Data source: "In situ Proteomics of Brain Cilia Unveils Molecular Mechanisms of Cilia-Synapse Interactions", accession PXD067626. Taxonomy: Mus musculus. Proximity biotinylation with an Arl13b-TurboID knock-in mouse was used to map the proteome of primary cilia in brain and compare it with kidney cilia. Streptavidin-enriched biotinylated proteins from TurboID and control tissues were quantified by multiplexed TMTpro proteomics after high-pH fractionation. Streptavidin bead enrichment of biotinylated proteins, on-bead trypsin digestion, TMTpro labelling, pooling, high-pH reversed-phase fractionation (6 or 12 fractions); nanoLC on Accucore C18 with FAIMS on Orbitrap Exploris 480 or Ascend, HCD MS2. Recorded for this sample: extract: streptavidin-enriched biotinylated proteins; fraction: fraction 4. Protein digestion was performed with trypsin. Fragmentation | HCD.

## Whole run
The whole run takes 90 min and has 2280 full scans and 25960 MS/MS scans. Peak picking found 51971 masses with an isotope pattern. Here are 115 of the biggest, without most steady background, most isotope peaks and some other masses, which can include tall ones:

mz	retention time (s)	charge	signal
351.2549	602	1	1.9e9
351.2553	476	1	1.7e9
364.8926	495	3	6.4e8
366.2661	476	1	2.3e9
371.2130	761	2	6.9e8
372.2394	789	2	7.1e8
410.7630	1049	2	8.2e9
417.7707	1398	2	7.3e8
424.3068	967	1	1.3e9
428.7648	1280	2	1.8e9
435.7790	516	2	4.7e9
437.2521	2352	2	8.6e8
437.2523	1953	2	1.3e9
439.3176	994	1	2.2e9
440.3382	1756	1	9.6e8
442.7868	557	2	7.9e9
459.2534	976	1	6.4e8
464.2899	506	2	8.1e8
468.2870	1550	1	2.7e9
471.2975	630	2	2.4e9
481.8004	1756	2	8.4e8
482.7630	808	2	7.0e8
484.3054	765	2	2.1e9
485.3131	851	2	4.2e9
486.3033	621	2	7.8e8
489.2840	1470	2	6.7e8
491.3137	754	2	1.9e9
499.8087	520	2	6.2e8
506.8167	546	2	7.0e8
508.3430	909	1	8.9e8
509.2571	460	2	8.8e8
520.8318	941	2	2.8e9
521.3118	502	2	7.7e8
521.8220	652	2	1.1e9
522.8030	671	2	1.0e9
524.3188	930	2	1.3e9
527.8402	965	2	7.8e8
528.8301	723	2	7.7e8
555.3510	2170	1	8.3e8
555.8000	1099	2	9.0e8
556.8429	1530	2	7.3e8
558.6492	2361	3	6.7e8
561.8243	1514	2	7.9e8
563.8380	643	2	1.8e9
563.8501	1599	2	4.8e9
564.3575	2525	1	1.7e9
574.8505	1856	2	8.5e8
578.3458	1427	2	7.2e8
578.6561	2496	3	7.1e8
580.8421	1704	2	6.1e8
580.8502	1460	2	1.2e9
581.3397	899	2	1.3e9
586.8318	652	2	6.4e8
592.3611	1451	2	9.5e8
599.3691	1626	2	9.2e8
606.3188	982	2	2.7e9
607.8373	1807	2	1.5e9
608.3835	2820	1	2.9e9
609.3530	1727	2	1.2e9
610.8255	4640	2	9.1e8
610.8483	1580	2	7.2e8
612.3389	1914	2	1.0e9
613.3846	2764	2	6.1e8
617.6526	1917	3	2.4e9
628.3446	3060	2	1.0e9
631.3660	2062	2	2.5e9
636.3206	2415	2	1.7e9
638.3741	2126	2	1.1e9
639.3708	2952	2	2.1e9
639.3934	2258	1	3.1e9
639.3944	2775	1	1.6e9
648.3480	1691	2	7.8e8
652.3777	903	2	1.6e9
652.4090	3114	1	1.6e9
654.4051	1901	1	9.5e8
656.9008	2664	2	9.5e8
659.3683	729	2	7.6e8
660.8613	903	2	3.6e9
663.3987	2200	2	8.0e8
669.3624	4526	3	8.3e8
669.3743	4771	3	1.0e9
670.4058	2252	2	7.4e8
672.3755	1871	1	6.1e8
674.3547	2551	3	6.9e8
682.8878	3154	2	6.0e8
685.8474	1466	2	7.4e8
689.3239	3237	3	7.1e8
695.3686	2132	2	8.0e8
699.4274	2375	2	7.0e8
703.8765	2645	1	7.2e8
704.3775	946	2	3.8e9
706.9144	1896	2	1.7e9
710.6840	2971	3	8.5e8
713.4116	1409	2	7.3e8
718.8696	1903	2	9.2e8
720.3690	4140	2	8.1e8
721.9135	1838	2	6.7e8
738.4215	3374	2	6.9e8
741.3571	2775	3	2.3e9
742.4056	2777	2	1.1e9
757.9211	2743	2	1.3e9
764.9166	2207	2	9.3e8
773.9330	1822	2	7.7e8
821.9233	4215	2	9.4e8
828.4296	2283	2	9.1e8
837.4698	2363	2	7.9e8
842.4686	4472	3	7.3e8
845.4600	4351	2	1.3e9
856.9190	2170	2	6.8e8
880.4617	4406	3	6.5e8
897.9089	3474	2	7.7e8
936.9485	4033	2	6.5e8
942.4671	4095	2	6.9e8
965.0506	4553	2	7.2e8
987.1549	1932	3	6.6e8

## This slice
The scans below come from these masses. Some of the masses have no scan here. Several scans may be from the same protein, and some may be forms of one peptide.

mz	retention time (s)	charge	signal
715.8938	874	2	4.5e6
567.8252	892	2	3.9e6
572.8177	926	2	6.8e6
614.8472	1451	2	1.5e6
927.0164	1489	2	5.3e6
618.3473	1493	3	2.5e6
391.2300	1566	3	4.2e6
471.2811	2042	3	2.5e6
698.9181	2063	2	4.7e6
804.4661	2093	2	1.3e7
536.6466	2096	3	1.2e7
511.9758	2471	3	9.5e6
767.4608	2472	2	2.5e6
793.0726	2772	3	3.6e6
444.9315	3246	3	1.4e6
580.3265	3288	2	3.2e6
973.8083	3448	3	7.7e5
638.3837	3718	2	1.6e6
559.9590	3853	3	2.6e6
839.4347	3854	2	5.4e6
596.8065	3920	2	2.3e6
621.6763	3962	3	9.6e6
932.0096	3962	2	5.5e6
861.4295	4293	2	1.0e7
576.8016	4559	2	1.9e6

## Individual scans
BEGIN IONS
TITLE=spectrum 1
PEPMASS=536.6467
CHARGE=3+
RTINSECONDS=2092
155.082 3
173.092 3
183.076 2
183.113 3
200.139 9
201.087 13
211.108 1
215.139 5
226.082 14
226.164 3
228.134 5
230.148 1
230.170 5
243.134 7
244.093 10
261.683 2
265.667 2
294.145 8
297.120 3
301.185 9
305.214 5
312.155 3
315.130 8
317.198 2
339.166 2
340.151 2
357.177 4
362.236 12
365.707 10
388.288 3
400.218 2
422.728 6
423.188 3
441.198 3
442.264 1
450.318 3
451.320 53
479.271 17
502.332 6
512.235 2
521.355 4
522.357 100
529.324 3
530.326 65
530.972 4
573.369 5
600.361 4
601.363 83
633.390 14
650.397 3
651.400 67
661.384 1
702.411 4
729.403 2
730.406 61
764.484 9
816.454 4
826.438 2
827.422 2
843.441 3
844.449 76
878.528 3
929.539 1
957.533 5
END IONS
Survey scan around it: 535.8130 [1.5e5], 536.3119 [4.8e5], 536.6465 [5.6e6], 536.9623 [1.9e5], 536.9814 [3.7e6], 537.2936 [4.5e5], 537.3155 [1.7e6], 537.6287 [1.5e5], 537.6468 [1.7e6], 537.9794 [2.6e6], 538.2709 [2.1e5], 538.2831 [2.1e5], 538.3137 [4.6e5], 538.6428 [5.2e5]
Possible peptides:
- [TMTpro]-GPAAENLEAK[TMTpro] (confidence 99%)
Protein: Protein piccolo (Pclo, Q9QYX7)
Ion assignments: int. AE-CO 173.092; int. AE-H2O 183.076; int. NL-CO 200.139; int. AE 201.087; int. LE-CO 215.139; int. EN-H2O 226.082; y1++ 226.164; int. NL 228.134; int. LE 243.134; int. EN 244.093; y2++ 261.683; int. AEN-H2O 297.120; cleaved tag 305.214; int. AEN 315.130; y3-H2O++ 317.198; int. ENL-H2O 339.166; int. ENL 357.177; b1+ 362.236; y1+ 451.320; a3+ 502.332; y2+ 522.357; b3+ 530.326; precursor-NH3+++ 530.972; a4+ 573.369; b4+ 601.363; y3-H2O+ 633.390; y3+ 651.400; a5+ 702.411; b5+ 730.406; y4+ 764.484; a6+ 816.454; b6-H2O+ 826.438; b6-NH3+ 827.422; b6+ 844.449; y5+ 878.528; a7+ 929.539; b7+ 957.533

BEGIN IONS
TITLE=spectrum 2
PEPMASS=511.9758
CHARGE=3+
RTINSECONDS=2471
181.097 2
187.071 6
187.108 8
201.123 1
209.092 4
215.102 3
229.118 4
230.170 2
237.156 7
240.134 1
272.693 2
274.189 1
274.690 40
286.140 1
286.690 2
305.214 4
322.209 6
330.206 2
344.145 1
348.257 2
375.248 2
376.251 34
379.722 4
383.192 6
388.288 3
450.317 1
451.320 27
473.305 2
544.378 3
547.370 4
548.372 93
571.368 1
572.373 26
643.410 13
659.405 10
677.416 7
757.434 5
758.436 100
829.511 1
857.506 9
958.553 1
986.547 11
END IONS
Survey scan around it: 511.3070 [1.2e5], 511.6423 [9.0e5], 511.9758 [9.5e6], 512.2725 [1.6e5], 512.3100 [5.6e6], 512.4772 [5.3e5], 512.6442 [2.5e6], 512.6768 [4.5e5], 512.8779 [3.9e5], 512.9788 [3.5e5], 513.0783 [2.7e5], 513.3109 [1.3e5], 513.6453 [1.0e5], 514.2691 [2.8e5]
Possible peptides:
- [TMTpro]-APVADVEPK[TMTpro] (confidence 99%)
Protein: Protein piccolo (Pclo, Q9QYX7)
Ion assignments: int. AD 187.071; int. DV-CO 187.108; int. VE-CO 201.123; int. DV 215.102; int. VE 229.118; y2++ 274.690; int. VAD 286.140; cleaved tag 305.214; y3-H2O++ 330.206; int. DVE 344.145; a1+ 348.257; b1+ 376.251; int. PVAD 383.192; y1+ 451.320; b2+ 473.305; a3+ 544.378; y2+ 548.372; b3+ 572.373; b4+ 643.410; y3-H2O+ 659.405; y3+ 677.416; b5+ 758.436; a6+ 829.511; b6+ 857.506; a7+ 958.553; b7+ 986.547

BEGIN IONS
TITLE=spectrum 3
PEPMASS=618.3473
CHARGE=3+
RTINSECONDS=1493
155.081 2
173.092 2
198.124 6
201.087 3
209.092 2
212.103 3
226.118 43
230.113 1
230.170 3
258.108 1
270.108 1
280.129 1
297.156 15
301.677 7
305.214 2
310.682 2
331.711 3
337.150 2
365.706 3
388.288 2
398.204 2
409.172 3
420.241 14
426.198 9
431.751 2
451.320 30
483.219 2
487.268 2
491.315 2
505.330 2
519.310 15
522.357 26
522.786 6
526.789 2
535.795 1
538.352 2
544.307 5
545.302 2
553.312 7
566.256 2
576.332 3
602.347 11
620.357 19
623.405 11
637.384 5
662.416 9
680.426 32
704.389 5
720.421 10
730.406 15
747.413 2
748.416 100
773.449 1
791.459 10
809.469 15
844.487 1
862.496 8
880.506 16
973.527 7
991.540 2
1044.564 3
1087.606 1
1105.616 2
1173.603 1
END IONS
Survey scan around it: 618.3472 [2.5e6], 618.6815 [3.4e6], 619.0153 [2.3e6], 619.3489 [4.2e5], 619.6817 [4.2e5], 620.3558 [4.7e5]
Possible peptides:
- [TMTpro]-DVTQPQAEGTAK[TMTpro] (confidence 99%)
Protein: Protein piccolo (Pclo, Q9QYX7)
Ion assignments: int. TA-H2O 155.081; int. TA 173.092; int. QP-CO 198.124; int. AE 201.087; int. TQ-H2O 212.103; int. QP 226.118; int. TQ 230.113; int. AEG 258.108; int. PQA 297.156; cleaved tag 305.214; y4-H2O++ 331.711; b1+ 420.241; int. PQAE 426.198; y6-H2O++ 431.751; y1+ 451.320; int. PQAEG 483.219; a2+ 491.315; y2-NH3+ 505.330; b2+ 519.310; y2+ 522.357; y8-H2O++ 544.307; y8++ 553.312; b3-H2O+ 602.347; b3+ 620.357; y3+ 623.405; y4-H2O+ 662.416; y4+ 680.426; a4+ 720.421; b4-H2O+ 730.406; b4+ 748.416; y5-H2O+ 791.459; y5+ 809.469; y6-H2O+ 862.496; y6+ 880.506; b6+ 973.527; y7-NH3+ 991.540; b7+ 1044.564; y8-H2O+ 1087.606; y8+ 1105.616; b8+ 1173.603

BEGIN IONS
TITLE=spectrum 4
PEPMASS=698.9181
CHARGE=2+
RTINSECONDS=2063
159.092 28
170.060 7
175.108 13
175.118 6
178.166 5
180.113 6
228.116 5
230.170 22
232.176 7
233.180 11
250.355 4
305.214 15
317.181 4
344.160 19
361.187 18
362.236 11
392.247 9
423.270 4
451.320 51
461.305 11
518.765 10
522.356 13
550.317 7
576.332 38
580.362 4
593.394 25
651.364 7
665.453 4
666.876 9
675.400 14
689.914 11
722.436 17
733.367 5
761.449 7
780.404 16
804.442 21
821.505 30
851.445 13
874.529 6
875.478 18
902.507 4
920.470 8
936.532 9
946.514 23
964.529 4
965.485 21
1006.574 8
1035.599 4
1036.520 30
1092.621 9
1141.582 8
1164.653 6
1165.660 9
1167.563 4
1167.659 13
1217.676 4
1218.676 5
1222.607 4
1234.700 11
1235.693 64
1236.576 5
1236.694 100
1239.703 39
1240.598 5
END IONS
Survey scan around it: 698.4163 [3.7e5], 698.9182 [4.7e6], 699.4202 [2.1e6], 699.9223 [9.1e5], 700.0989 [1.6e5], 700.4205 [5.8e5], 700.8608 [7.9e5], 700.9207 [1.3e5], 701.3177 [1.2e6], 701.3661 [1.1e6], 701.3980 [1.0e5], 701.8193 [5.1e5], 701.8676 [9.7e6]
Possible peptides:
- [TMTpro]-GVDVEAAK[TMTpro] (confidence 99%)
Protein: Protein phosphatase 1 regulatory subunit 12C (Ppp1r12c, Q3UMT1)
Ion assignments: cleaved tag 305.214; b1+ 362.236; y1+ 451.320; b2+ 461.305; y2+ 522.356; b3+ 576.332; y3+ 593.394; b4+ 675.400; precursor-H2O++ 689.914; y4+ 722.436; b5+ 804.442; y5+ 821.505; b6+ 875.478; y6+ 936.532; b7+ 946.514; y7+ 1035.599

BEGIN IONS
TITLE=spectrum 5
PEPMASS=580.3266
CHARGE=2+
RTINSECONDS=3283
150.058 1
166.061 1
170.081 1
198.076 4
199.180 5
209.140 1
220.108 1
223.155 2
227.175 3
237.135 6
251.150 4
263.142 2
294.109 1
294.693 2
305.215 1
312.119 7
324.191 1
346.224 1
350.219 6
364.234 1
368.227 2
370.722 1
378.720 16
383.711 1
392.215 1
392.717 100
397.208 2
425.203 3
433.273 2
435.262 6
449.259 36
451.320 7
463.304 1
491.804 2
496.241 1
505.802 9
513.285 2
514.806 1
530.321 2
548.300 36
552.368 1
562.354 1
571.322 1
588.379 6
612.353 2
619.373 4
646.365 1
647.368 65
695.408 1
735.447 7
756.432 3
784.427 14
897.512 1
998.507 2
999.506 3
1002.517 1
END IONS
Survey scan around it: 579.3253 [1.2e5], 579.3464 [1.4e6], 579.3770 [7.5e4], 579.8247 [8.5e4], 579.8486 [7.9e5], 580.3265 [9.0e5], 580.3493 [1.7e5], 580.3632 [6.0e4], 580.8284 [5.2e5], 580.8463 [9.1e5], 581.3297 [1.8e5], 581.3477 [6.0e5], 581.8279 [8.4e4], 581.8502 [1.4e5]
Possible peptides:
- [TMTpro]-QDVHLLM (confidence 95%)
Protein: AP-1 complex subunit gamma-1 (Ap1g1, P22892)
Ion assignments: y1+ 150.058; int. LL-CO 199.180; int. VH-CO 209.140; int. HL-CO 223.155; int. LL 227.175; int. VH 237.135; int. HL 251.150; y2+ 263.142; cleaved tag 305.215; int. VHL 350.219; int. HLL 364.234; b4-H2O++ 383.711; b4++ 392.717; b1+ 433.273; b5++ 449.259; int. VHLL 463.304; b6++ 505.802; y4+ 513.285; b2+ 548.300; precursor-H2O++ 571.322; y5+ 612.353; a3+ 619.373; b3+ 647.368; a4+ 756.432; b4+ 784.427; b5+ 897.512

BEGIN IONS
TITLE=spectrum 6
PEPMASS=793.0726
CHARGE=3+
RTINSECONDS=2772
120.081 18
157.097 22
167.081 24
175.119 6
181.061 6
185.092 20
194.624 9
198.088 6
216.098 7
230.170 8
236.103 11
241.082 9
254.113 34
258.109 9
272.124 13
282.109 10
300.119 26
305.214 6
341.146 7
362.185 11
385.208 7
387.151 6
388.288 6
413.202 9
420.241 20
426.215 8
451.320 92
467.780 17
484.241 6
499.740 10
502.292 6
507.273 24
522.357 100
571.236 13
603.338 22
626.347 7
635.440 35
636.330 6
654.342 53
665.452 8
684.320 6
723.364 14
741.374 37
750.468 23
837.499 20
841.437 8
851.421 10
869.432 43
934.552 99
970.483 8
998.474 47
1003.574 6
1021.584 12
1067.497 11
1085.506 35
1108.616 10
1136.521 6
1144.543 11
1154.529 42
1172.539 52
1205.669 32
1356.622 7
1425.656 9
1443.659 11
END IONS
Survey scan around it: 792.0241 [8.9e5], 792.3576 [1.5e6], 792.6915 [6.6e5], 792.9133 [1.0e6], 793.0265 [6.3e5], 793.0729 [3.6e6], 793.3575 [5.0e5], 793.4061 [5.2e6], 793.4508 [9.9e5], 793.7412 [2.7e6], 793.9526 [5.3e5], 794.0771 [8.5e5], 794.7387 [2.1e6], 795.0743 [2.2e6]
Possible peptides:
- [TMTpro]-DSFSQESSPSSPSDLAK[TMTpro] (confidence 99%)
Protein: Protein piccolo (Pclo, Q9QYX7)
Ion assignments: immonium F 120.081; int. SP-CO 157.097; int. SP-H2O 167.081; int. SP 185.092; int. SQ-H2O 198.088; int. SQ 216.098; int. SSP-H2O 254.113; int. QE 258.109; int. SSP 272.124; int. PSD-H2O 282.109; int. PSD 300.119; cleaved tag 305.214; int. SPSD 387.151; int. PSDL 413.202; b1+ 420.241; y1+ 451.320; y6++ 467.780; int. PSDLA 484.241; y7-H2O++ 502.292; b2+ 507.273; y2+ 522.357; int. PSSPSD 571.236; y9++ 603.338; a3+ 626.347; y3+ 635.440; b3-H2O+ 636.330; b3+ 654.342; b4-H2O+ 723.364; b4+ 741.374; y4+ 750.468; y5+ 837.499; a5+ 841.437; b5-H2O+ 851.421; b5+ 869.432; y6+ 934.552; y16-H2O++ 970.483; b6+ 998.474; y7-H2O+ 1003.574; y7+ 1021.584; b7-H2O+ 1067.497; b7+ 1085.506; y8+ 1108.616; a8+ 1144.543; b8-H2O+ 1154.529; b8+ 1172.539; y9+ 1205.669; b10+ 1356.622; b11-H2O+ 1425.656; b11+ 1443.659

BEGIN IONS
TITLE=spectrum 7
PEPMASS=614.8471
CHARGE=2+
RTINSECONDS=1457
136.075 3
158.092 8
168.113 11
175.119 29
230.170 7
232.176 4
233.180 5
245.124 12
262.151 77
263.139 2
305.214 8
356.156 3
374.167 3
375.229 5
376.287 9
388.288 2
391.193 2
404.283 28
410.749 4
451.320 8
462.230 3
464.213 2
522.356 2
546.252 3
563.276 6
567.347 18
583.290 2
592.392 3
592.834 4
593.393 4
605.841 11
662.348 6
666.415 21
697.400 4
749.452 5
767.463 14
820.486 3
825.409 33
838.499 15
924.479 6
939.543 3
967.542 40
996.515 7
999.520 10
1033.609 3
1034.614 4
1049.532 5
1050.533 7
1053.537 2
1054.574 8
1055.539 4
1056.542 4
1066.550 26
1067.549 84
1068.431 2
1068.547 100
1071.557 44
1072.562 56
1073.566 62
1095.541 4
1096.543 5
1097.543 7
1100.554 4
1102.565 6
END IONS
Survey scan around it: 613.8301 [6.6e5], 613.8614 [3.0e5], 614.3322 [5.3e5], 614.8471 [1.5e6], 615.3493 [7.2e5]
Possible peptides:
- [TMTpro]-VYVTAESR (confidence 99%)
Protein: Tyrosine-protein kinase ABL2 (Abl2, Q4JIM5)
Ion assignments: immonium Y 136.075; y1-NH3+ 158.092; y1+ 175.119; y2-NH3+ 245.124; y2+ 262.151; int. YV 263.139; cleaved tag 305.214; y3-NH3+ 374.167; a1+ 376.287; y3+ 391.193; b1+ 404.283; y4+ 462.230; y5-NH3+ 546.252; y5+ 563.276; b2+ 567.347; precursor-H2O++ 605.841; y6+ 662.348; b3+ 666.415; b4-H2O+ 749.452; b4+ 767.463; b5-H2O+ 820.486; y7+ 825.409; b5+ 838.499; a6+ 939.543; b6+ 967.542; b7+ 1054.574

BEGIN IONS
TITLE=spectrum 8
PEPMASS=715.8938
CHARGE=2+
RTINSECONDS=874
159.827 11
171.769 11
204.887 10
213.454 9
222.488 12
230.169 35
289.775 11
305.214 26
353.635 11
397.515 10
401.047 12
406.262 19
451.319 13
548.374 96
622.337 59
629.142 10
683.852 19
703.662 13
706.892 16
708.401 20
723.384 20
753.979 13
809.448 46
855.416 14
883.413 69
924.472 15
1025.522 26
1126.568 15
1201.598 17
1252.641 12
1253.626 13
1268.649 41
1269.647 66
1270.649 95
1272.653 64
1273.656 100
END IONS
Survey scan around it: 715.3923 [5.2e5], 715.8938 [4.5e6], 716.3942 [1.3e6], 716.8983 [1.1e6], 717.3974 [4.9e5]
Possible peptides:
- [TMTpro]-TTDTC[Carbamidomethyl]PK[TMTpro] (confidence 99%)
Protein: Protein piccolo (Pclo, Q9QYX7)
Ion assignments: cleaved tag 305.214; b1+ 406.262; y1+ 451.319; y2+ 548.374; b3+ 622.337; precursor-H2O++ 706.892; y3+ 708.401; b4+ 723.384; y4+ 809.448; a5+ 855.416; b5+ 883.413; y5+ 924.472; y6+ 1025.522

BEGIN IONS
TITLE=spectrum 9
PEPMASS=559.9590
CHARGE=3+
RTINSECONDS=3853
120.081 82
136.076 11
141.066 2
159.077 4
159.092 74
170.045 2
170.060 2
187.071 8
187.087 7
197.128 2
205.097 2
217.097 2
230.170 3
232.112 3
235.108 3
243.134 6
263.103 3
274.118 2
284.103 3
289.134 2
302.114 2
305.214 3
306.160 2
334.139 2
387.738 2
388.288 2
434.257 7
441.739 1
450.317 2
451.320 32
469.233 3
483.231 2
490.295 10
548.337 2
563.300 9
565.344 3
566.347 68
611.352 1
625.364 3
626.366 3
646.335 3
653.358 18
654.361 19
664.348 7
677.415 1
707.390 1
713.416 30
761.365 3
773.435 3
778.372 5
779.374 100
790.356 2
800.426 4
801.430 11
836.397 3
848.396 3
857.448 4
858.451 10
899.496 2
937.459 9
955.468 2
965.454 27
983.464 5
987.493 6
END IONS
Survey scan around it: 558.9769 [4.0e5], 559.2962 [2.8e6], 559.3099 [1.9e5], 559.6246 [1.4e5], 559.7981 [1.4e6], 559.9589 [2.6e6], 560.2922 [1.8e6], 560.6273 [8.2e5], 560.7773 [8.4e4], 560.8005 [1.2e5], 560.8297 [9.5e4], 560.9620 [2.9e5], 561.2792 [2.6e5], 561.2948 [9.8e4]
Possible peptides:
- [TMTpro]-EETDWFDK[TMTpro] (confidence 99%)
Protein: Protein piccolo (Pclo, Q9QYX7) (or a close relative)
Ion assignments: immonium F 120.081; immonium W 159.092; int. FD-CO 235.108; int. FD 263.103; int. DW-CO 274.118; int. DW 302.114; cleaved tag 305.214; b1+ 434.257; y4-NH3++ 441.739; y1+ 451.320; y2-H2O+ 548.337; b2+ 563.300; y2+ 566.347; b3-H2O+ 646.335; b3+ 664.348; y3+ 713.416; b4-H2O+ 761.365; b4+ 779.374; y4+ 899.496; a5+ 937.459; b5+ 965.454

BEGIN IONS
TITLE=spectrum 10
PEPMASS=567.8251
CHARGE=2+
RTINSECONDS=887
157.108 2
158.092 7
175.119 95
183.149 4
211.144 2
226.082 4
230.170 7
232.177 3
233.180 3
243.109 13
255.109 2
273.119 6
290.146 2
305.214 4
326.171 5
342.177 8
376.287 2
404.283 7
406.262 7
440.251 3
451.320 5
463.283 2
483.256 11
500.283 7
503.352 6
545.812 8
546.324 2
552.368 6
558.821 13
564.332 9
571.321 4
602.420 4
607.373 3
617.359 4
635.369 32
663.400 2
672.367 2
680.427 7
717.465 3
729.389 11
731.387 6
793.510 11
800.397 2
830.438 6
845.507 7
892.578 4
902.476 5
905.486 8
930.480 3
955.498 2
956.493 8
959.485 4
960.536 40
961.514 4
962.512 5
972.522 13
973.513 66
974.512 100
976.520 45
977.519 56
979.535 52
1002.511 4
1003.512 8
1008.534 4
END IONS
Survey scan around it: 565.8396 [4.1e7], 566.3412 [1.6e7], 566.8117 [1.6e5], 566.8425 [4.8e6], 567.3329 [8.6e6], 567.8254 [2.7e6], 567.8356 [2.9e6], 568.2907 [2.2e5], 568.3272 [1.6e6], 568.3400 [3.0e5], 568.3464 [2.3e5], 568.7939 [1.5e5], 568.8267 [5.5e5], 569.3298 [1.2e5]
Possible peptides:
- [TMTpro]-TGTAPLDR (confidence 99%)
Protein: Mitochondrial adenyl nucleotide antiporter SLC25A23 (Slc25a23, Q6GQS1) (or a close relative)
Ion assignments: y1-H2O+ 157.108; y1-NH3+ 158.092; y1+ 175.119; y2-NH3+ 273.119; y2+ 290.146; cleaved tag 305.214; int. PLD 326.171; b1+ 406.262; b2+ 463.283; y4-NH3+ 483.256; y4+ 500.283; b3-H2O+ 546.324; precursor-H2O++ 558.821; b3+ 564.332; y5+ 571.321; a4+ 607.373; b4-H2O+ 617.359; b4+ 635.369; y6+ 672.367; y7+ 729.389; b6+ 845.507; b7+ 960.536

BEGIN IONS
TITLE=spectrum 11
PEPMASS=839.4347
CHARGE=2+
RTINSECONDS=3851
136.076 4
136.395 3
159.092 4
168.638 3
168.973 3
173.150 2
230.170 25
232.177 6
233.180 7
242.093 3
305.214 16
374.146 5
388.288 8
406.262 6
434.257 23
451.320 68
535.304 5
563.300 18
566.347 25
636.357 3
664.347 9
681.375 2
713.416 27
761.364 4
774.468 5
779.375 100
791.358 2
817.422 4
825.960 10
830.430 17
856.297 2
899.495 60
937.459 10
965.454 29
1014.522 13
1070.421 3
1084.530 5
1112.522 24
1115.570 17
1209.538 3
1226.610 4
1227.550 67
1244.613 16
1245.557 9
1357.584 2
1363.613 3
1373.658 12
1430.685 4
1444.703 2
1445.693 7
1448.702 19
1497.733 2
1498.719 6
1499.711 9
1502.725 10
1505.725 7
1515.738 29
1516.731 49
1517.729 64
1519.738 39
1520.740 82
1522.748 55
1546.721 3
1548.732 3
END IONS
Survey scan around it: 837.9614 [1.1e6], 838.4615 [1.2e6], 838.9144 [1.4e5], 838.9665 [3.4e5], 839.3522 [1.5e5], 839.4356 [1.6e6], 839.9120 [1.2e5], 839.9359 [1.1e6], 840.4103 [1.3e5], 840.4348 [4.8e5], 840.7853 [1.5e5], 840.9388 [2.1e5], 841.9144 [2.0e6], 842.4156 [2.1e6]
Same neutral mass as scan 9, in a different charge state and at about the same time. Shared peaks include scan 9's b2+, b3+, b4+, b5+, y1+, y2+, y3+ and y4+.
Possible peptides:
- [TMTpro]-EETDWFDK[TMTpro] (confidence 99%)
Protein: Protein piccolo (Pclo, Q9QYX7) (or a close relative)
Ion assignments: immonium W 159.092; cleaved tag 305.214; a1+ 406.262; b1+ 434.257; y1+ 451.320; a2+ 535.304; b2+ 563.300; y2+ 566.347; a3+ 636.357; b3+ 664.347; y3+ 713.416; b4-H2O+ 761.364; b4+ 779.375; precursor-H2O++ 830.430; y4+ 899.495; a5+ 937.459; b5+ 965.454; y5+ 1014.522; a6+ 1084.530; b6+ 1112.522; y6+ 1115.570; b7-H2O+ 1209.538; y7-H2O+ 1226.610; b7+ 1227.550; y7+ 1244.613

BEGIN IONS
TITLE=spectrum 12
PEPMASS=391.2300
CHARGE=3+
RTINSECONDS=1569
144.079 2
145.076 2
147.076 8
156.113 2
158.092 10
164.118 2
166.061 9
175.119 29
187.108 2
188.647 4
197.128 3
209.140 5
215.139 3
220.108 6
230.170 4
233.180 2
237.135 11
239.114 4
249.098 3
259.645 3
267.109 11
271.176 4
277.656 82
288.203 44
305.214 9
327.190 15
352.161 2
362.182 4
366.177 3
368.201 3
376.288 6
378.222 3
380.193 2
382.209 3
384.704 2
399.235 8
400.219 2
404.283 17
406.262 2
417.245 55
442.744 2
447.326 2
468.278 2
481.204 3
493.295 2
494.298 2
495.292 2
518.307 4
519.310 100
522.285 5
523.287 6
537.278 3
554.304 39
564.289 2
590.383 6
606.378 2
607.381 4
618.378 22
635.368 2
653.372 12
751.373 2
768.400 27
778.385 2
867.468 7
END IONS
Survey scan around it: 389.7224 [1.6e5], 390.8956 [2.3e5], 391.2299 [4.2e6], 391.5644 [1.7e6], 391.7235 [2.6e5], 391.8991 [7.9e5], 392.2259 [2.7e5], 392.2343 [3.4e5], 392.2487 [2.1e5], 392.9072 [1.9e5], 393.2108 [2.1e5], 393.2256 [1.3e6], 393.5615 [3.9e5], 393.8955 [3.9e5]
Possible peptides:
- [TMTpro]-VDVHELR (confidence 99%)
Protein: Mitochondrial adenyl nucleotide antiporter SLC25A23 (Slc25a23, Q6GQS1)
Ion assignments: y1-NH3+ 158.092; y1+ 175.119; int. VH-CO 209.140; int. VH 237.135; int. HE-CO 239.114; int. HE-H2O 249.098; int. HE 267.109; y2-NH3+ 271.176; y4++ 277.656; y2+ 288.203; cleaved tag 305.214; y5++ 327.190; int. DVH 352.161; int. HEL-H2O 362.182; int. VHE 366.177; a1+ 376.288; b4++ 378.222; int. HEL 380.193; y6++ 384.704; y3-H2O+ 399.235; y3-NH3+ 400.219; b1+ 404.283; y3+ 417.245; b5++ 442.744; int. DVHE 481.204; b2+ 519.310; y4-NH3+ 537.278; y4+ 554.304; a3+ 590.383; b3+ 618.378; y5-H2O+ 635.368; y5+ 653.372; y6-NH3+ 751.373; y6+ 768.400

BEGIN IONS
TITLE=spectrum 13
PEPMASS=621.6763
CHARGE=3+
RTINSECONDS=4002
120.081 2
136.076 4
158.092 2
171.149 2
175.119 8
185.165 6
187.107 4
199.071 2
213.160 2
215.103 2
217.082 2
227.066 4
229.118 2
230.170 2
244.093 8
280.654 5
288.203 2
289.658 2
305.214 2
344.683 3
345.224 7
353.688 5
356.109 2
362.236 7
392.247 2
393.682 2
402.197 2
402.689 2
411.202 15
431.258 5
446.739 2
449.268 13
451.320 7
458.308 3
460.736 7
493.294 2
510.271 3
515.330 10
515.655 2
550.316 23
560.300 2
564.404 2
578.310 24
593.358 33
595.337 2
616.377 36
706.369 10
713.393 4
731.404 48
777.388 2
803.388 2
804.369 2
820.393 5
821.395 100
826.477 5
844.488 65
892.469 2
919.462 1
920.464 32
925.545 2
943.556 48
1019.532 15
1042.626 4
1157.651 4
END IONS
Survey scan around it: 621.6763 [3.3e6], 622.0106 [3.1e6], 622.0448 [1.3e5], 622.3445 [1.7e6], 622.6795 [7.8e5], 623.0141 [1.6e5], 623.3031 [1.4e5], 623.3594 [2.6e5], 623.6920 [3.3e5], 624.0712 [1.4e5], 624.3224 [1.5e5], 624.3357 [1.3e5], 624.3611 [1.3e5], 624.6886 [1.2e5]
Possible peptides:
- [TMTpro]-GSEQDVVIDTGLGLR (confidence 99%)
Protein: Acyl-coenzyme A thioesterase MBLAC2 (Mblac2, Q8BL86)
Ion assignments: y1-NH3+ 158.092; y1+ 175.119; int. VI-CO 185.165; int. DV-CO 187.107; int. SE-H2O 199.071; int. VI 213.160; int. DV 215.103; int. SE 217.082; int. ID 229.118; int. QD 244.093; y2+ 288.203; cleaved tag 305.214; y3+ 345.224; b1+ 362.236; b2-H2O+ 431.258; b2+ 449.268; y4+ 458.308; y5+ 515.330; a3+ 550.316; b3-H2O+ 560.300; b3+ 578.310; y6+ 616.377; b4+ 706.369; y7-H2O+ 713.393; y7+ 731.404; b5-H2O+ 803.388; b5-NH3+ 804.369; b5+ 821.395; y8-H2O+ 826.477; y8+ 844.488; a6+ 892.469; b6+ 920.464; y9-H2O+ 925.545; y9+ 943.556; b7+ 1019.532; y10+ 1042.626; y11+ 1157.651

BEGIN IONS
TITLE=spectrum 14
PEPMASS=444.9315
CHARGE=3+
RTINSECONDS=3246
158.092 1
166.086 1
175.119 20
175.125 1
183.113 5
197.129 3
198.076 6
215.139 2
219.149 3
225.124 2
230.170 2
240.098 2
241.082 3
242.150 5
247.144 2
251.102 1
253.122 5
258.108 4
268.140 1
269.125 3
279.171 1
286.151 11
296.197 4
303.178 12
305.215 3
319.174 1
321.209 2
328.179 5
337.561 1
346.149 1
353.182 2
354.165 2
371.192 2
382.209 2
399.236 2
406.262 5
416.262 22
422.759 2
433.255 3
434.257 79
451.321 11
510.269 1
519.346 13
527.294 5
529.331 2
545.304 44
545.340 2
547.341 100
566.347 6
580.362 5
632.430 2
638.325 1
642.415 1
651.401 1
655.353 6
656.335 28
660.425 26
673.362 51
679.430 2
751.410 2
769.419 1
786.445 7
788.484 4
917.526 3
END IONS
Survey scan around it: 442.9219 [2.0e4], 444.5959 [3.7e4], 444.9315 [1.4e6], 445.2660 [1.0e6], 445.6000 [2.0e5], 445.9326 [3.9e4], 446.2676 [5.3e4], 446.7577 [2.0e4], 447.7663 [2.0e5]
Possible peptides:
- [TMTpro]-EILQEIQR (confidence 95%)
Protein: Dystrobrevin alpha (Dtna, Q9D2N4) (or a close relative)
Ion assignments: y1-NH3+ 158.092; y1+ 175.119; y5+++ 225.124; int. QE-H2O 240.098; int. LQ 242.150; int. QE 258.108; y2-NH3+ 286.151; y2+ 303.178; cleaved tag 305.215; y5-H2O++ 328.179; int. LQE-H2O 353.182; int. LQE 371.192; y3-NH3+ 399.236; a1+ 406.262; y3+ 416.262; b1+ 434.257; a2+ 519.346; y4-H2O+ 527.294; b2-H2O+ 529.331; y4+ 545.304; b2+ 547.341; a3+ 632.430; b3-H2O+ 642.415; y5-H2O+ 655.353; y5-NH3+ 656.335; b3+ 660.425; y5+ 673.362; y6-NH3+ 769.419; y6+ 786.445; b4+ 788.484; b5+ 917.526

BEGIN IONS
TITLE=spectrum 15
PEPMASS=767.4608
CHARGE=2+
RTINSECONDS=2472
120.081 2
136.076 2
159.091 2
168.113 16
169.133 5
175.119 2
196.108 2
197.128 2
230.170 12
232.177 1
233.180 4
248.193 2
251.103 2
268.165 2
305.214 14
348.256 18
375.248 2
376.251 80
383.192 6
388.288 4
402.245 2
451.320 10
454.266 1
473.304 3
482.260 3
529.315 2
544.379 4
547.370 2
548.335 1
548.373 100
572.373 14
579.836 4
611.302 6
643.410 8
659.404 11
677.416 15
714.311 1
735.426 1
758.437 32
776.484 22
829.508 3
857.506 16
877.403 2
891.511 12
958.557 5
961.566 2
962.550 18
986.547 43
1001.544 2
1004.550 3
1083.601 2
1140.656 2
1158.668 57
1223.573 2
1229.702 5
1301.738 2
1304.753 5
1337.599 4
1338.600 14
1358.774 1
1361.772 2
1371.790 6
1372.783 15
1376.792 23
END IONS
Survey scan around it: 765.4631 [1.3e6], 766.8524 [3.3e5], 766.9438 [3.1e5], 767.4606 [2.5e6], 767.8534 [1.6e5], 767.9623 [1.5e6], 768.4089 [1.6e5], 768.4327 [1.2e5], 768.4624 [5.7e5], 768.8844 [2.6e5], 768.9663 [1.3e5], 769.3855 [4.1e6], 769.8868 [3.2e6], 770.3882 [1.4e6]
The same neutral mass as scan 2, at another charge and at about the same time. The peaks in common include that scan's b3+, b4+, b5+, b6+, b7+, y1+, y2+ and y3+.
Possible peptides:
- [TMTpro]-APVADVEPK[TMTpro] (confidence 99%)
Protein: Protein piccolo (Pclo, Q9QYX7)
Ion assignments: int. PV-CO 169.133; int. PV 197.128; int. PVA 268.165; cleaved tag 305.214; a1+ 348.256; b1+ 376.251; int. PVAD 383.192; y1+ 451.320; b2+ 473.304; int. PVADV 482.260; a3+ 544.379; y2+ 548.373; b3+ 572.373; y8++ 579.836; int. PVADVE 611.302; b4+ 643.410; y3-H2O+ 659.404; y3+ 677.416; b5+ 758.437; y4+ 776.484; a6+ 829.508; b6+ 857.506; y5+ 891.511; a7+ 958.557; y6+ 962.550; b7+ 986.547; b8+ 1083.601; y8-H2O+ 1140.656; y8+ 1158.668

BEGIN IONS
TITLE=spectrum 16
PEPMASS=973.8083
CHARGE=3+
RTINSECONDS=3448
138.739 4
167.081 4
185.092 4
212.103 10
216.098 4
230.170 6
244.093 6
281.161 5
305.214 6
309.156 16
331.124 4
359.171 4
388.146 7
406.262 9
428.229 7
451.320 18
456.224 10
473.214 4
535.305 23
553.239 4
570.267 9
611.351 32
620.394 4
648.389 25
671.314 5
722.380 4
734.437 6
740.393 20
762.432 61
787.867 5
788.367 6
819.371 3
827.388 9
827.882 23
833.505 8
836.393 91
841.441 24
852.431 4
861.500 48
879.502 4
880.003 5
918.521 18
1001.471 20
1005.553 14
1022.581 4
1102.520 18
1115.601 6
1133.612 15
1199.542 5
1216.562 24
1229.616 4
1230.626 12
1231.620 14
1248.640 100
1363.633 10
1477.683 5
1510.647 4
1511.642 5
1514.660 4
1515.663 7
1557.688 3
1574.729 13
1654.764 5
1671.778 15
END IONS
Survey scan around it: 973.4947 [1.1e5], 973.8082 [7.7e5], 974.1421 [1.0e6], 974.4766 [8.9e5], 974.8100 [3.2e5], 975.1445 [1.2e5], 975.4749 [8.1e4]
Possible peptides:
- [TMTpro]-TELNVGSQDPPNFNTC[Carbamidomethyl]TEC[Carbamidomethyl]K[TMTpro] (confidence 99%)
Protein: Protein piccolo (Pclo, Q9QYX7)
Ion assignments: int. PN 212.103; int. SQ 216.098; int. QD 244.093; cleaved tag 305.214; int. PPN 309.156; int. SQD 331.124; int. PNF 359.171; int. GSQD 388.146; b1+ 406.262; y1+ 451.320; int. PPNF 456.224; int. PNFN 473.214; b2+ 535.305; int. PPNFN 570.267; y2+ 611.351; a3+ 620.394; b3+ 648.389; int. PPNFNT 671.314; y3-H2O+ 722.380; a4+ 734.437; y3+ 740.393; b4+ 762.432; y10++ 787.867; y10++ M+1 788.367; y11-H2O++ 827.388; y11-NH3++ 827.882; a5+ 833.505; y11++ 836.393; y4+ 841.441; b5+ 861.500; b6+ 918.521; y5+ 1001.471; b7+ 1005.553; y6+ 1102.520; b8-H2O+ 1115.601; b8+ 1133.612; y7-NH3+ 1199.542; y7+ 1216.562; b9-H2O+ 1230.626; b9-NH3+ 1231.620; b9+ 1248.640; y8+ 1363.633; y9+ 1477.683; y10-NH3+ 1557.688; y10+ 1574.729; y11-NH3+ 1654.764; y11+ 1671.778

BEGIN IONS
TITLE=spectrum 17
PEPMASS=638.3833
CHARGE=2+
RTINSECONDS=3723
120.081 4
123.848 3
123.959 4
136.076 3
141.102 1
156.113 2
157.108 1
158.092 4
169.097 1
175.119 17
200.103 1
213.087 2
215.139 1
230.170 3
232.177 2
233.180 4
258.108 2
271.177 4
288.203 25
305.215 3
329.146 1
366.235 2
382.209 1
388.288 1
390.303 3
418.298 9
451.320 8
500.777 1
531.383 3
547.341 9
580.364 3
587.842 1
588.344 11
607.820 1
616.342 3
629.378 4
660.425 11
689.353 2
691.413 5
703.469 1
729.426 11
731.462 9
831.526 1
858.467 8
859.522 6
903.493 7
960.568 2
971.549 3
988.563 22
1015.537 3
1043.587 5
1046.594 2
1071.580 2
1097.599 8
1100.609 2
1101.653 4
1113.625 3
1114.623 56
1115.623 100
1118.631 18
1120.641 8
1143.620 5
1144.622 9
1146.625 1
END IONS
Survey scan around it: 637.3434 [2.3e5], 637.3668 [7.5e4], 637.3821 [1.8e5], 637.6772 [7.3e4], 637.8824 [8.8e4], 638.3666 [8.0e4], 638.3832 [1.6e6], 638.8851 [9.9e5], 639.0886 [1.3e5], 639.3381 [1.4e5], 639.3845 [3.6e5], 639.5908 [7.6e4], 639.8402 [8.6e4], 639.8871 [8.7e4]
Possible peptides:
- [TMTpro]-LELAQELR (confidence 99%)
Protein: Cullin-7 (Cul7, Q8VE73)
Ion assignments: y1-H2O+ 157.108; y1-NH3+ 158.092; y1+ 175.119; y2-NH3+ 271.177; y2+ 288.203; cleaved tag 305.215; int. AQE 329.146; a1+ 390.303; b1+ 418.298; b2+ 547.341; y5+ 616.342; precursor-H2O++ 629.378; b3+ 660.425; a4+ 703.469; y6+ 729.426; b4+ 731.462; a5+ 831.526; y7+ 858.467; b5+ 859.522; a6+ 960.568; b6+ 988.563; b7+ 1101.653

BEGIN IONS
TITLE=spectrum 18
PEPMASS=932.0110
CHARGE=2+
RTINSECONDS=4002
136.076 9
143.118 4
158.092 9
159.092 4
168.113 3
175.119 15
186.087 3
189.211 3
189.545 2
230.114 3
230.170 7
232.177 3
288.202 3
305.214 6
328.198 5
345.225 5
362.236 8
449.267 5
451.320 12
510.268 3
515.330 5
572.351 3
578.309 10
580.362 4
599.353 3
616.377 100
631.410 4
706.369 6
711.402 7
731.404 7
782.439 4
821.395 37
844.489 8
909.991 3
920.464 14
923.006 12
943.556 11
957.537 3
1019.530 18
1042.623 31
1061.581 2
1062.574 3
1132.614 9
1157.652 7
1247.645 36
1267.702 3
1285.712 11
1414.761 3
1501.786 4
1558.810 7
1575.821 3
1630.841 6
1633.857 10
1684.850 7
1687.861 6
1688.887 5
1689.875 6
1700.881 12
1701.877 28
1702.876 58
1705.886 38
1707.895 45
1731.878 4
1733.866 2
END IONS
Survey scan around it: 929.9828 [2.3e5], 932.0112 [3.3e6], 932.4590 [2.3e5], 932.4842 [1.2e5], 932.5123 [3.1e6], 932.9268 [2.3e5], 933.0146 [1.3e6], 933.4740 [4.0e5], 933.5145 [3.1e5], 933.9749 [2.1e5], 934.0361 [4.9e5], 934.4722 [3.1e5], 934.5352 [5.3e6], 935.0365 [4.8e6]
The same neutral mass as scan 13, in a different charge state and at about the same time. Recurring here: scan 13's y3+, y5+, y6+, y7+, y8+, y9+, y10+ and y11+.
Possible peptides:
- [TMTpro]-GSEQDVVIDTGLGLR (confidence 99%)
Protein: Acyl-coenzyme A thioesterase MBLAC2 (Mblac2, Q8BL86)
Ion assignments: y1-NH3+ 158.092; y1+ 175.119; y2+ 288.202; cleaved tag 305.214; y3-NH3+ 328.198; y3+ 345.225; b1+ 362.236; b2+ 449.267; y5+ 515.330; b3+ 578.309; y6-NH3+ 599.353; y6+ 616.377; b4+ 706.369; y7+ 731.404; b5+ 821.395; y8+ 844.489; b6+ 920.464; precursor-H2O++ 923.006; y9+ 943.556; b7+ 1019.530; y10+ 1042.623; b8+ 1132.614; y11+ 1157.652; b9+ 1247.645; y12-H2O+ 1267.702; y12+ 1285.712; y13+ 1414.761; y14+ 1501.786; b13+ 1575.821

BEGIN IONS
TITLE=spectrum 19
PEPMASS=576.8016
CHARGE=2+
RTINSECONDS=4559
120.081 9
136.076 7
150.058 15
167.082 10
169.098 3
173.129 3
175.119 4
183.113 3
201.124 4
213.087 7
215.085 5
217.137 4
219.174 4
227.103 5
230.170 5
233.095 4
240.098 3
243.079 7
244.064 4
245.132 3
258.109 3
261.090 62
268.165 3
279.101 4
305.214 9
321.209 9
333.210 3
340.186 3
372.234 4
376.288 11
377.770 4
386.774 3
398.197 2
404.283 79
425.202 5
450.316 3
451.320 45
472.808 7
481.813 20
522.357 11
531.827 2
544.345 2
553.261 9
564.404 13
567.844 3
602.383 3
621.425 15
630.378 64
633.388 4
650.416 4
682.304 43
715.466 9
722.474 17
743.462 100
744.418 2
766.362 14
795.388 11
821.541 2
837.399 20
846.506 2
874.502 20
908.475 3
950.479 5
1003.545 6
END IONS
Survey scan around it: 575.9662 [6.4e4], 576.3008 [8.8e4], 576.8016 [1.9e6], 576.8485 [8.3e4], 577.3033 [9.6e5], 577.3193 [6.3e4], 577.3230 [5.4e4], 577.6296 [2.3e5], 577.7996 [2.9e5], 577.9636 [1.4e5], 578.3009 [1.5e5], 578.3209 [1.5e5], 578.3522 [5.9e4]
Possible peptides:
- [TMTpro]-VPELMEM (confidence 95%)
Protein: AP-1 complex subunit gamma-1 (Ap1g1, P22892)
Ion assignments: y1+ 150.058; int. LM-CO 217.137; int. PE 227.103; int. LM 245.132; y2-H2O+ 261.090; y2+ 279.101; cleaved tag 305.214; int. PEL 340.186; a1+ 376.288; b1+ 404.283; a3+ 602.383; b3+ 630.378; a4+ 715.466; b4+ 743.462; a5+ 846.506; b5+ 874.502; b6+ 1003.545

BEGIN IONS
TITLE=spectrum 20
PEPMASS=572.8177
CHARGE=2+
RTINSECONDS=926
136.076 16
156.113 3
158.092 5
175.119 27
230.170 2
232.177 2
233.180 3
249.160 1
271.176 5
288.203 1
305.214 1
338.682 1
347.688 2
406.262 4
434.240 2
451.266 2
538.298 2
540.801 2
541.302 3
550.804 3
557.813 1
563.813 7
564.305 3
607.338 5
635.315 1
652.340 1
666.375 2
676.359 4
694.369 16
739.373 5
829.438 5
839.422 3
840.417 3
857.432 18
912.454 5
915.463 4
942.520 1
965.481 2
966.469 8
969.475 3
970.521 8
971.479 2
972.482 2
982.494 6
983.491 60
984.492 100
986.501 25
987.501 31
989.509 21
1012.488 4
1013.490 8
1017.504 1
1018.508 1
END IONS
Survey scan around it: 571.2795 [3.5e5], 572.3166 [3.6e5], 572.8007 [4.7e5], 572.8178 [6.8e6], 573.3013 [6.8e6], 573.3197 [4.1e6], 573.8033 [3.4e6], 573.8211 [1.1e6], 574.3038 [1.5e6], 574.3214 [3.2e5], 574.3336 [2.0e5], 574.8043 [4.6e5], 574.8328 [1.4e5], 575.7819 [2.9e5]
Possible peptides:
- [TMTpro]-TSNSYLR (confidence 99%)
Protein: AP-1 complex subunit gamma-1 (Ap1g1, P22892)
Ion assignments: immonium Y 136.076; y1-NH3+ 158.092; y1+ 175.119; y2-NH3+ 271.176; y2+ 288.203; cleaved tag 305.214; b1+ 406.262; y3-NH3+ 434.240; y3+ 451.266; y4+ 538.298; precursor-H2O++ 563.813; precursor-NH3++ 564.305; b3+ 607.338; y5-NH3+ 635.315; y5+ 652.340; a4+ 666.375; b4-H2O+ 676.359; b4+ 694.369; y6+ 739.373; a5+ 829.438; b5-H2O+ 839.422; b5+ 857.432; a6+ 942.520; b6+ 970.521

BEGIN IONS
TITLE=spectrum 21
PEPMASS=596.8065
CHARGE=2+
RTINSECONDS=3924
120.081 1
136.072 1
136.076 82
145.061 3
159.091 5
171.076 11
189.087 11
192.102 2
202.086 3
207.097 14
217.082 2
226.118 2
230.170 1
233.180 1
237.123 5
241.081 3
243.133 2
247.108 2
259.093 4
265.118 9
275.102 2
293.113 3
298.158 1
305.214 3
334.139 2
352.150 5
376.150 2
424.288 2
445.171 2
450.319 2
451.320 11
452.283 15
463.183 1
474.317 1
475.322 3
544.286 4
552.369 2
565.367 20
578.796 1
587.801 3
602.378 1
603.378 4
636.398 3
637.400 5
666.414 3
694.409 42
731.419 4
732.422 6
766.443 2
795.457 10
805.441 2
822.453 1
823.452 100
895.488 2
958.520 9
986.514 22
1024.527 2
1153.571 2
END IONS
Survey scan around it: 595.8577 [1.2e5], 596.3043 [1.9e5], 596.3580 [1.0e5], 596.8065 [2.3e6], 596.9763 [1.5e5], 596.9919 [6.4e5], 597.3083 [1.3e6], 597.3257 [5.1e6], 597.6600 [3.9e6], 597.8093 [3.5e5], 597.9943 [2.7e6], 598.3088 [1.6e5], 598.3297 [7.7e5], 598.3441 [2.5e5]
Possible peptides:
- [TMTpro]-FLEEYTS (confidence 95%)
Protein: WASH complex subunit 4 (Washc4, Q3UMB9)
Ion assignments: immonium F 120.081; immonium Y 136.076; y2-H2O+ 189.087; y2+ 207.097; int. YT-CO 237.123; int. EE-H2O 241.081; int. LE 243.133; int. YT-H2O 247.108; int. EE 259.093; int. YT 265.118; int. EY-H2O 275.102; int. EY 293.113; cleaved tag 305.214; y3-H2O+ 352.150; a1+ 424.288; b1+ 452.283; b2+ 565.367; precursor-H2O++ 587.801; a3+ 666.414; b3+ 694.409; a4+ 795.457; b4-H2O+ 805.441; b4+ 823.452; a5+ 958.520; b5+ 986.514

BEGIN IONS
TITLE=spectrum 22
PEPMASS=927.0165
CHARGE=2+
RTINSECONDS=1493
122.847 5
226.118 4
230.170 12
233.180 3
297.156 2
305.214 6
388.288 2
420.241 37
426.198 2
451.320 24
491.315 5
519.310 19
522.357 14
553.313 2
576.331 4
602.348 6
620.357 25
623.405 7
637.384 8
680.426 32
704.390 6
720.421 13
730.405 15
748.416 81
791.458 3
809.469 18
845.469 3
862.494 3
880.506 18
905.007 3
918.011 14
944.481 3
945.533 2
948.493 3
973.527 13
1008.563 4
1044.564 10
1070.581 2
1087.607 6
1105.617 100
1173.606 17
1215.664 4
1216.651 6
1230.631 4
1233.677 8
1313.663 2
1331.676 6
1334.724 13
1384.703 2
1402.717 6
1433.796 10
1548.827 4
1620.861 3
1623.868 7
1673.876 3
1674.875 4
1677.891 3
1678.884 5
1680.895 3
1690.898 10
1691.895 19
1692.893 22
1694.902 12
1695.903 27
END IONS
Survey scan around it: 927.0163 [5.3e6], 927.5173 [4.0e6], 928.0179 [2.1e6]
Same neutral mass as scan 3, in a different charge state and at about the same time. Recurring here: that scan's y1+, y2+, y3+, y4+, y5+, y6+, y8+ and y8++.
Possible peptides:
- [TMTpro]-DVTQPQAEGTAK[TMTpro] (confidence 99%)
Protein: Protein piccolo (Pclo, Q9QYX7)
Ion assignments: int. QP 226.118; int. PQA 297.156; cleaved tag 305.214; b1+ 420.241; int. PQAE 426.198; y1+ 451.320; a2+ 491.315; b2+ 519.310; y2+ 522.357; y8++ 553.313; b3-H2O+ 602.348; b3+ 620.357; y3+ 623.405; y4+ 680.426; a4+ 720.421; b4-H2O+ 730.405; b4+ 748.416; y5-H2O+ 791.458; y5+ 809.469; b5+ 845.469; y6-H2O+ 862.494; y6+ 880.506; precursor-H2O++ 918.011; a6+ 945.533; b6+ 973.527; y7+ 1008.563; b7+ 1044.564; y8-H2O+ 1087.607; y8+ 1105.617; b8+ 1173.606; y9-H2O+ 1215.664; y9-NH3+ 1216.651; b9+ 1230.631; y9+ 1233.677; b10-H2O+ 1313.663; b10+ 1331.676; y10+ 1334.724; b11-H2O+ 1384.703; b11+ 1402.717; y11+ 1433.796

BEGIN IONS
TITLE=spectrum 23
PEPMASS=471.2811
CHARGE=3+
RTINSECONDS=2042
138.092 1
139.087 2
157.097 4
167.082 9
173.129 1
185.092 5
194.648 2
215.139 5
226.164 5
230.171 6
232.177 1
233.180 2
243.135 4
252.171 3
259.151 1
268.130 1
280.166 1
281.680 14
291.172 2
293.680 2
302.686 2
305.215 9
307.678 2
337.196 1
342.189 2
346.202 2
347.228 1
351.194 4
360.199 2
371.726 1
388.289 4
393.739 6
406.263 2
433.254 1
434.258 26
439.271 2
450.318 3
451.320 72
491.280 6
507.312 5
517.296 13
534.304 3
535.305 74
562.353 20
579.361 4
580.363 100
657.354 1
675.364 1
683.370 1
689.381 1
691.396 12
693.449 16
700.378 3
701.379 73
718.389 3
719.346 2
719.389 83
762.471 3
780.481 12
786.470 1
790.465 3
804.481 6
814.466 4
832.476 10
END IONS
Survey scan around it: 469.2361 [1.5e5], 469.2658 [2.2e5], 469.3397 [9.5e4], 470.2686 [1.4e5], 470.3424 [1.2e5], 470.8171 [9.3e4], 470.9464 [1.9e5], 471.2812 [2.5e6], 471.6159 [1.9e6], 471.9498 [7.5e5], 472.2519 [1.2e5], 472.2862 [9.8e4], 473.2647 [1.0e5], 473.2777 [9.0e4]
Possible peptides:
- [TMTpro]-ETPSIEK[TMTpro] (confidence 99%)
Protein: Protein piccolo (Pclo, Q9QYX7)
Ion assignments: int. PS-CO 157.097; int. PS-H2O 167.082; int. PS 185.092; int. IE-CO 215.139; y1++ 226.164; int. IE 243.135; y2-H2O++ 281.680; cleaved tag 305.215; y3++ 347.228; a1+ 406.263; b1+ 434.258; y5++ 439.271; y1+ 451.320; a2+ 507.312; b2-H2O+ 517.296; b2+ 535.305; y2-H2O+ 562.353; y2+ 580.363; a4+ 691.396; y3+ 693.449; b4-H2O+ 701.379; b4+ 719.389; y4-H2O+ 762.471; y4+ 780.481; a5+ 804.481; b5-H2O+ 814.466; b5+ 832.476

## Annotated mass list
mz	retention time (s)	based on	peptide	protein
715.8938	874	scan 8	[TMTpro]-TTDTC[Carbamidomethyl]PK[TMTpro]	Pclo
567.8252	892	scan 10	[TMTpro]-TGTAPLDR	Slc25a23 (or a close relative)
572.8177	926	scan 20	[TMTpro]-TSNSYLR	Ap1g1
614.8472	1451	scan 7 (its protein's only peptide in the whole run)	[TMTpro]-VYVTAESR	Abl2 (rests on one peptide)
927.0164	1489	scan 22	[TMTpro]-DVTQPQAEGTAK[TMTpro]	Pclo
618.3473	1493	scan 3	[TMTpro]-DVTQPQAEGTAK[TMTpro]	Pclo
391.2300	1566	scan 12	[TMTpro]-VDVHELR	Slc25a23
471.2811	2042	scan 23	[TMTpro]-ETPSIEK[TMTpro]	Pclo
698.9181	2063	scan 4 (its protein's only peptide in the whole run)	[TMTpro]-GVDVEAAK[TMTpro]	Ppp1r12c (rests on one peptide)
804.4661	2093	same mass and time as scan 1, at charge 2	[TMTpro]-GPAAENLEAK[TMTpro]	Pclo
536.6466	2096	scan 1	[TMTpro]-GPAAENLEAK[TMTpro]	Pclo
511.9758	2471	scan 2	[TMTpro]-APVADVEPK[TMTpro]	Pclo
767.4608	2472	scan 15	[TMTpro]-APVADVEPK[TMTpro]	Pclo
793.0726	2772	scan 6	[TMTpro]-DSFSQESSPSSPSDLAK[TMTpro]	Pclo
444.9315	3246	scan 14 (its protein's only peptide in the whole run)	[TMTpro]-EILQEIQR	Dtna (or a close relative) (rests on one peptide)
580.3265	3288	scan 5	[TMTpro]-QDVHLLM	Ap1g1
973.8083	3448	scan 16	[TMTpro]-TELNVGSQDPPNFNTC[Carbamidomethyl]TEC[Carbamidomethyl]K[TMTpro]	Pclo
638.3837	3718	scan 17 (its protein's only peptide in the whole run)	[TMTpro]-LELAQELR	Cul7 (rests on one peptide)
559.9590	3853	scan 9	[TMTpro]-EETDWFDK[TMTpro]	Pclo (or a close relative)
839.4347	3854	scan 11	[TMTpro]-EETDWFDK[TMTpro]	Pclo (or a close relative)
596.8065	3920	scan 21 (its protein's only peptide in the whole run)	[TMTpro]-FLEEYTS	Washc4 (rests on one peptide)
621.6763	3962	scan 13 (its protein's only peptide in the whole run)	[TMTpro]-GSEQDVVIDTGLGLR	Mblac2 (rests on one peptide)
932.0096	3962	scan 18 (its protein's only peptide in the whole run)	[TMTpro]-GSEQDVVIDTGLGLR	Mblac2 (rests on one peptide)
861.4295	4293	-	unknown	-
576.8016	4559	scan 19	[TMTpro]-VPELMEM	Ap1g1

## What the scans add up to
- Scans 1, 2, 3, 6, 8, 9, 11, 15, 16, 22 and 23: 8 peptides of Protein piccolo (Pclo, Q9QYX7). These scans cover residues 690-698, 940-949, 1002-1021, 1113-1119, 1253-1264, 1331-1347, 2459-2465 and 4368-4375 of its 5068 residues. 1 of the peptides could also come from a close relative.
- Scans 5, 19 and 20: 3 peptides of AP-1 complex subunit gamma-1 (Ap1g1, P22892). These scans cover residues 97-103, 148-154 and 168-174 of its 822 residues.
- Scans 10 and 12: 2 peptides of Mitochondrial adenyl nucleotide antiporter SLC25A23 (Slc25a23, Q6GQS1). These scans cover residues 29-35 and 200-207 of its 467 residues. 1 of the peptides could also come from a close relative.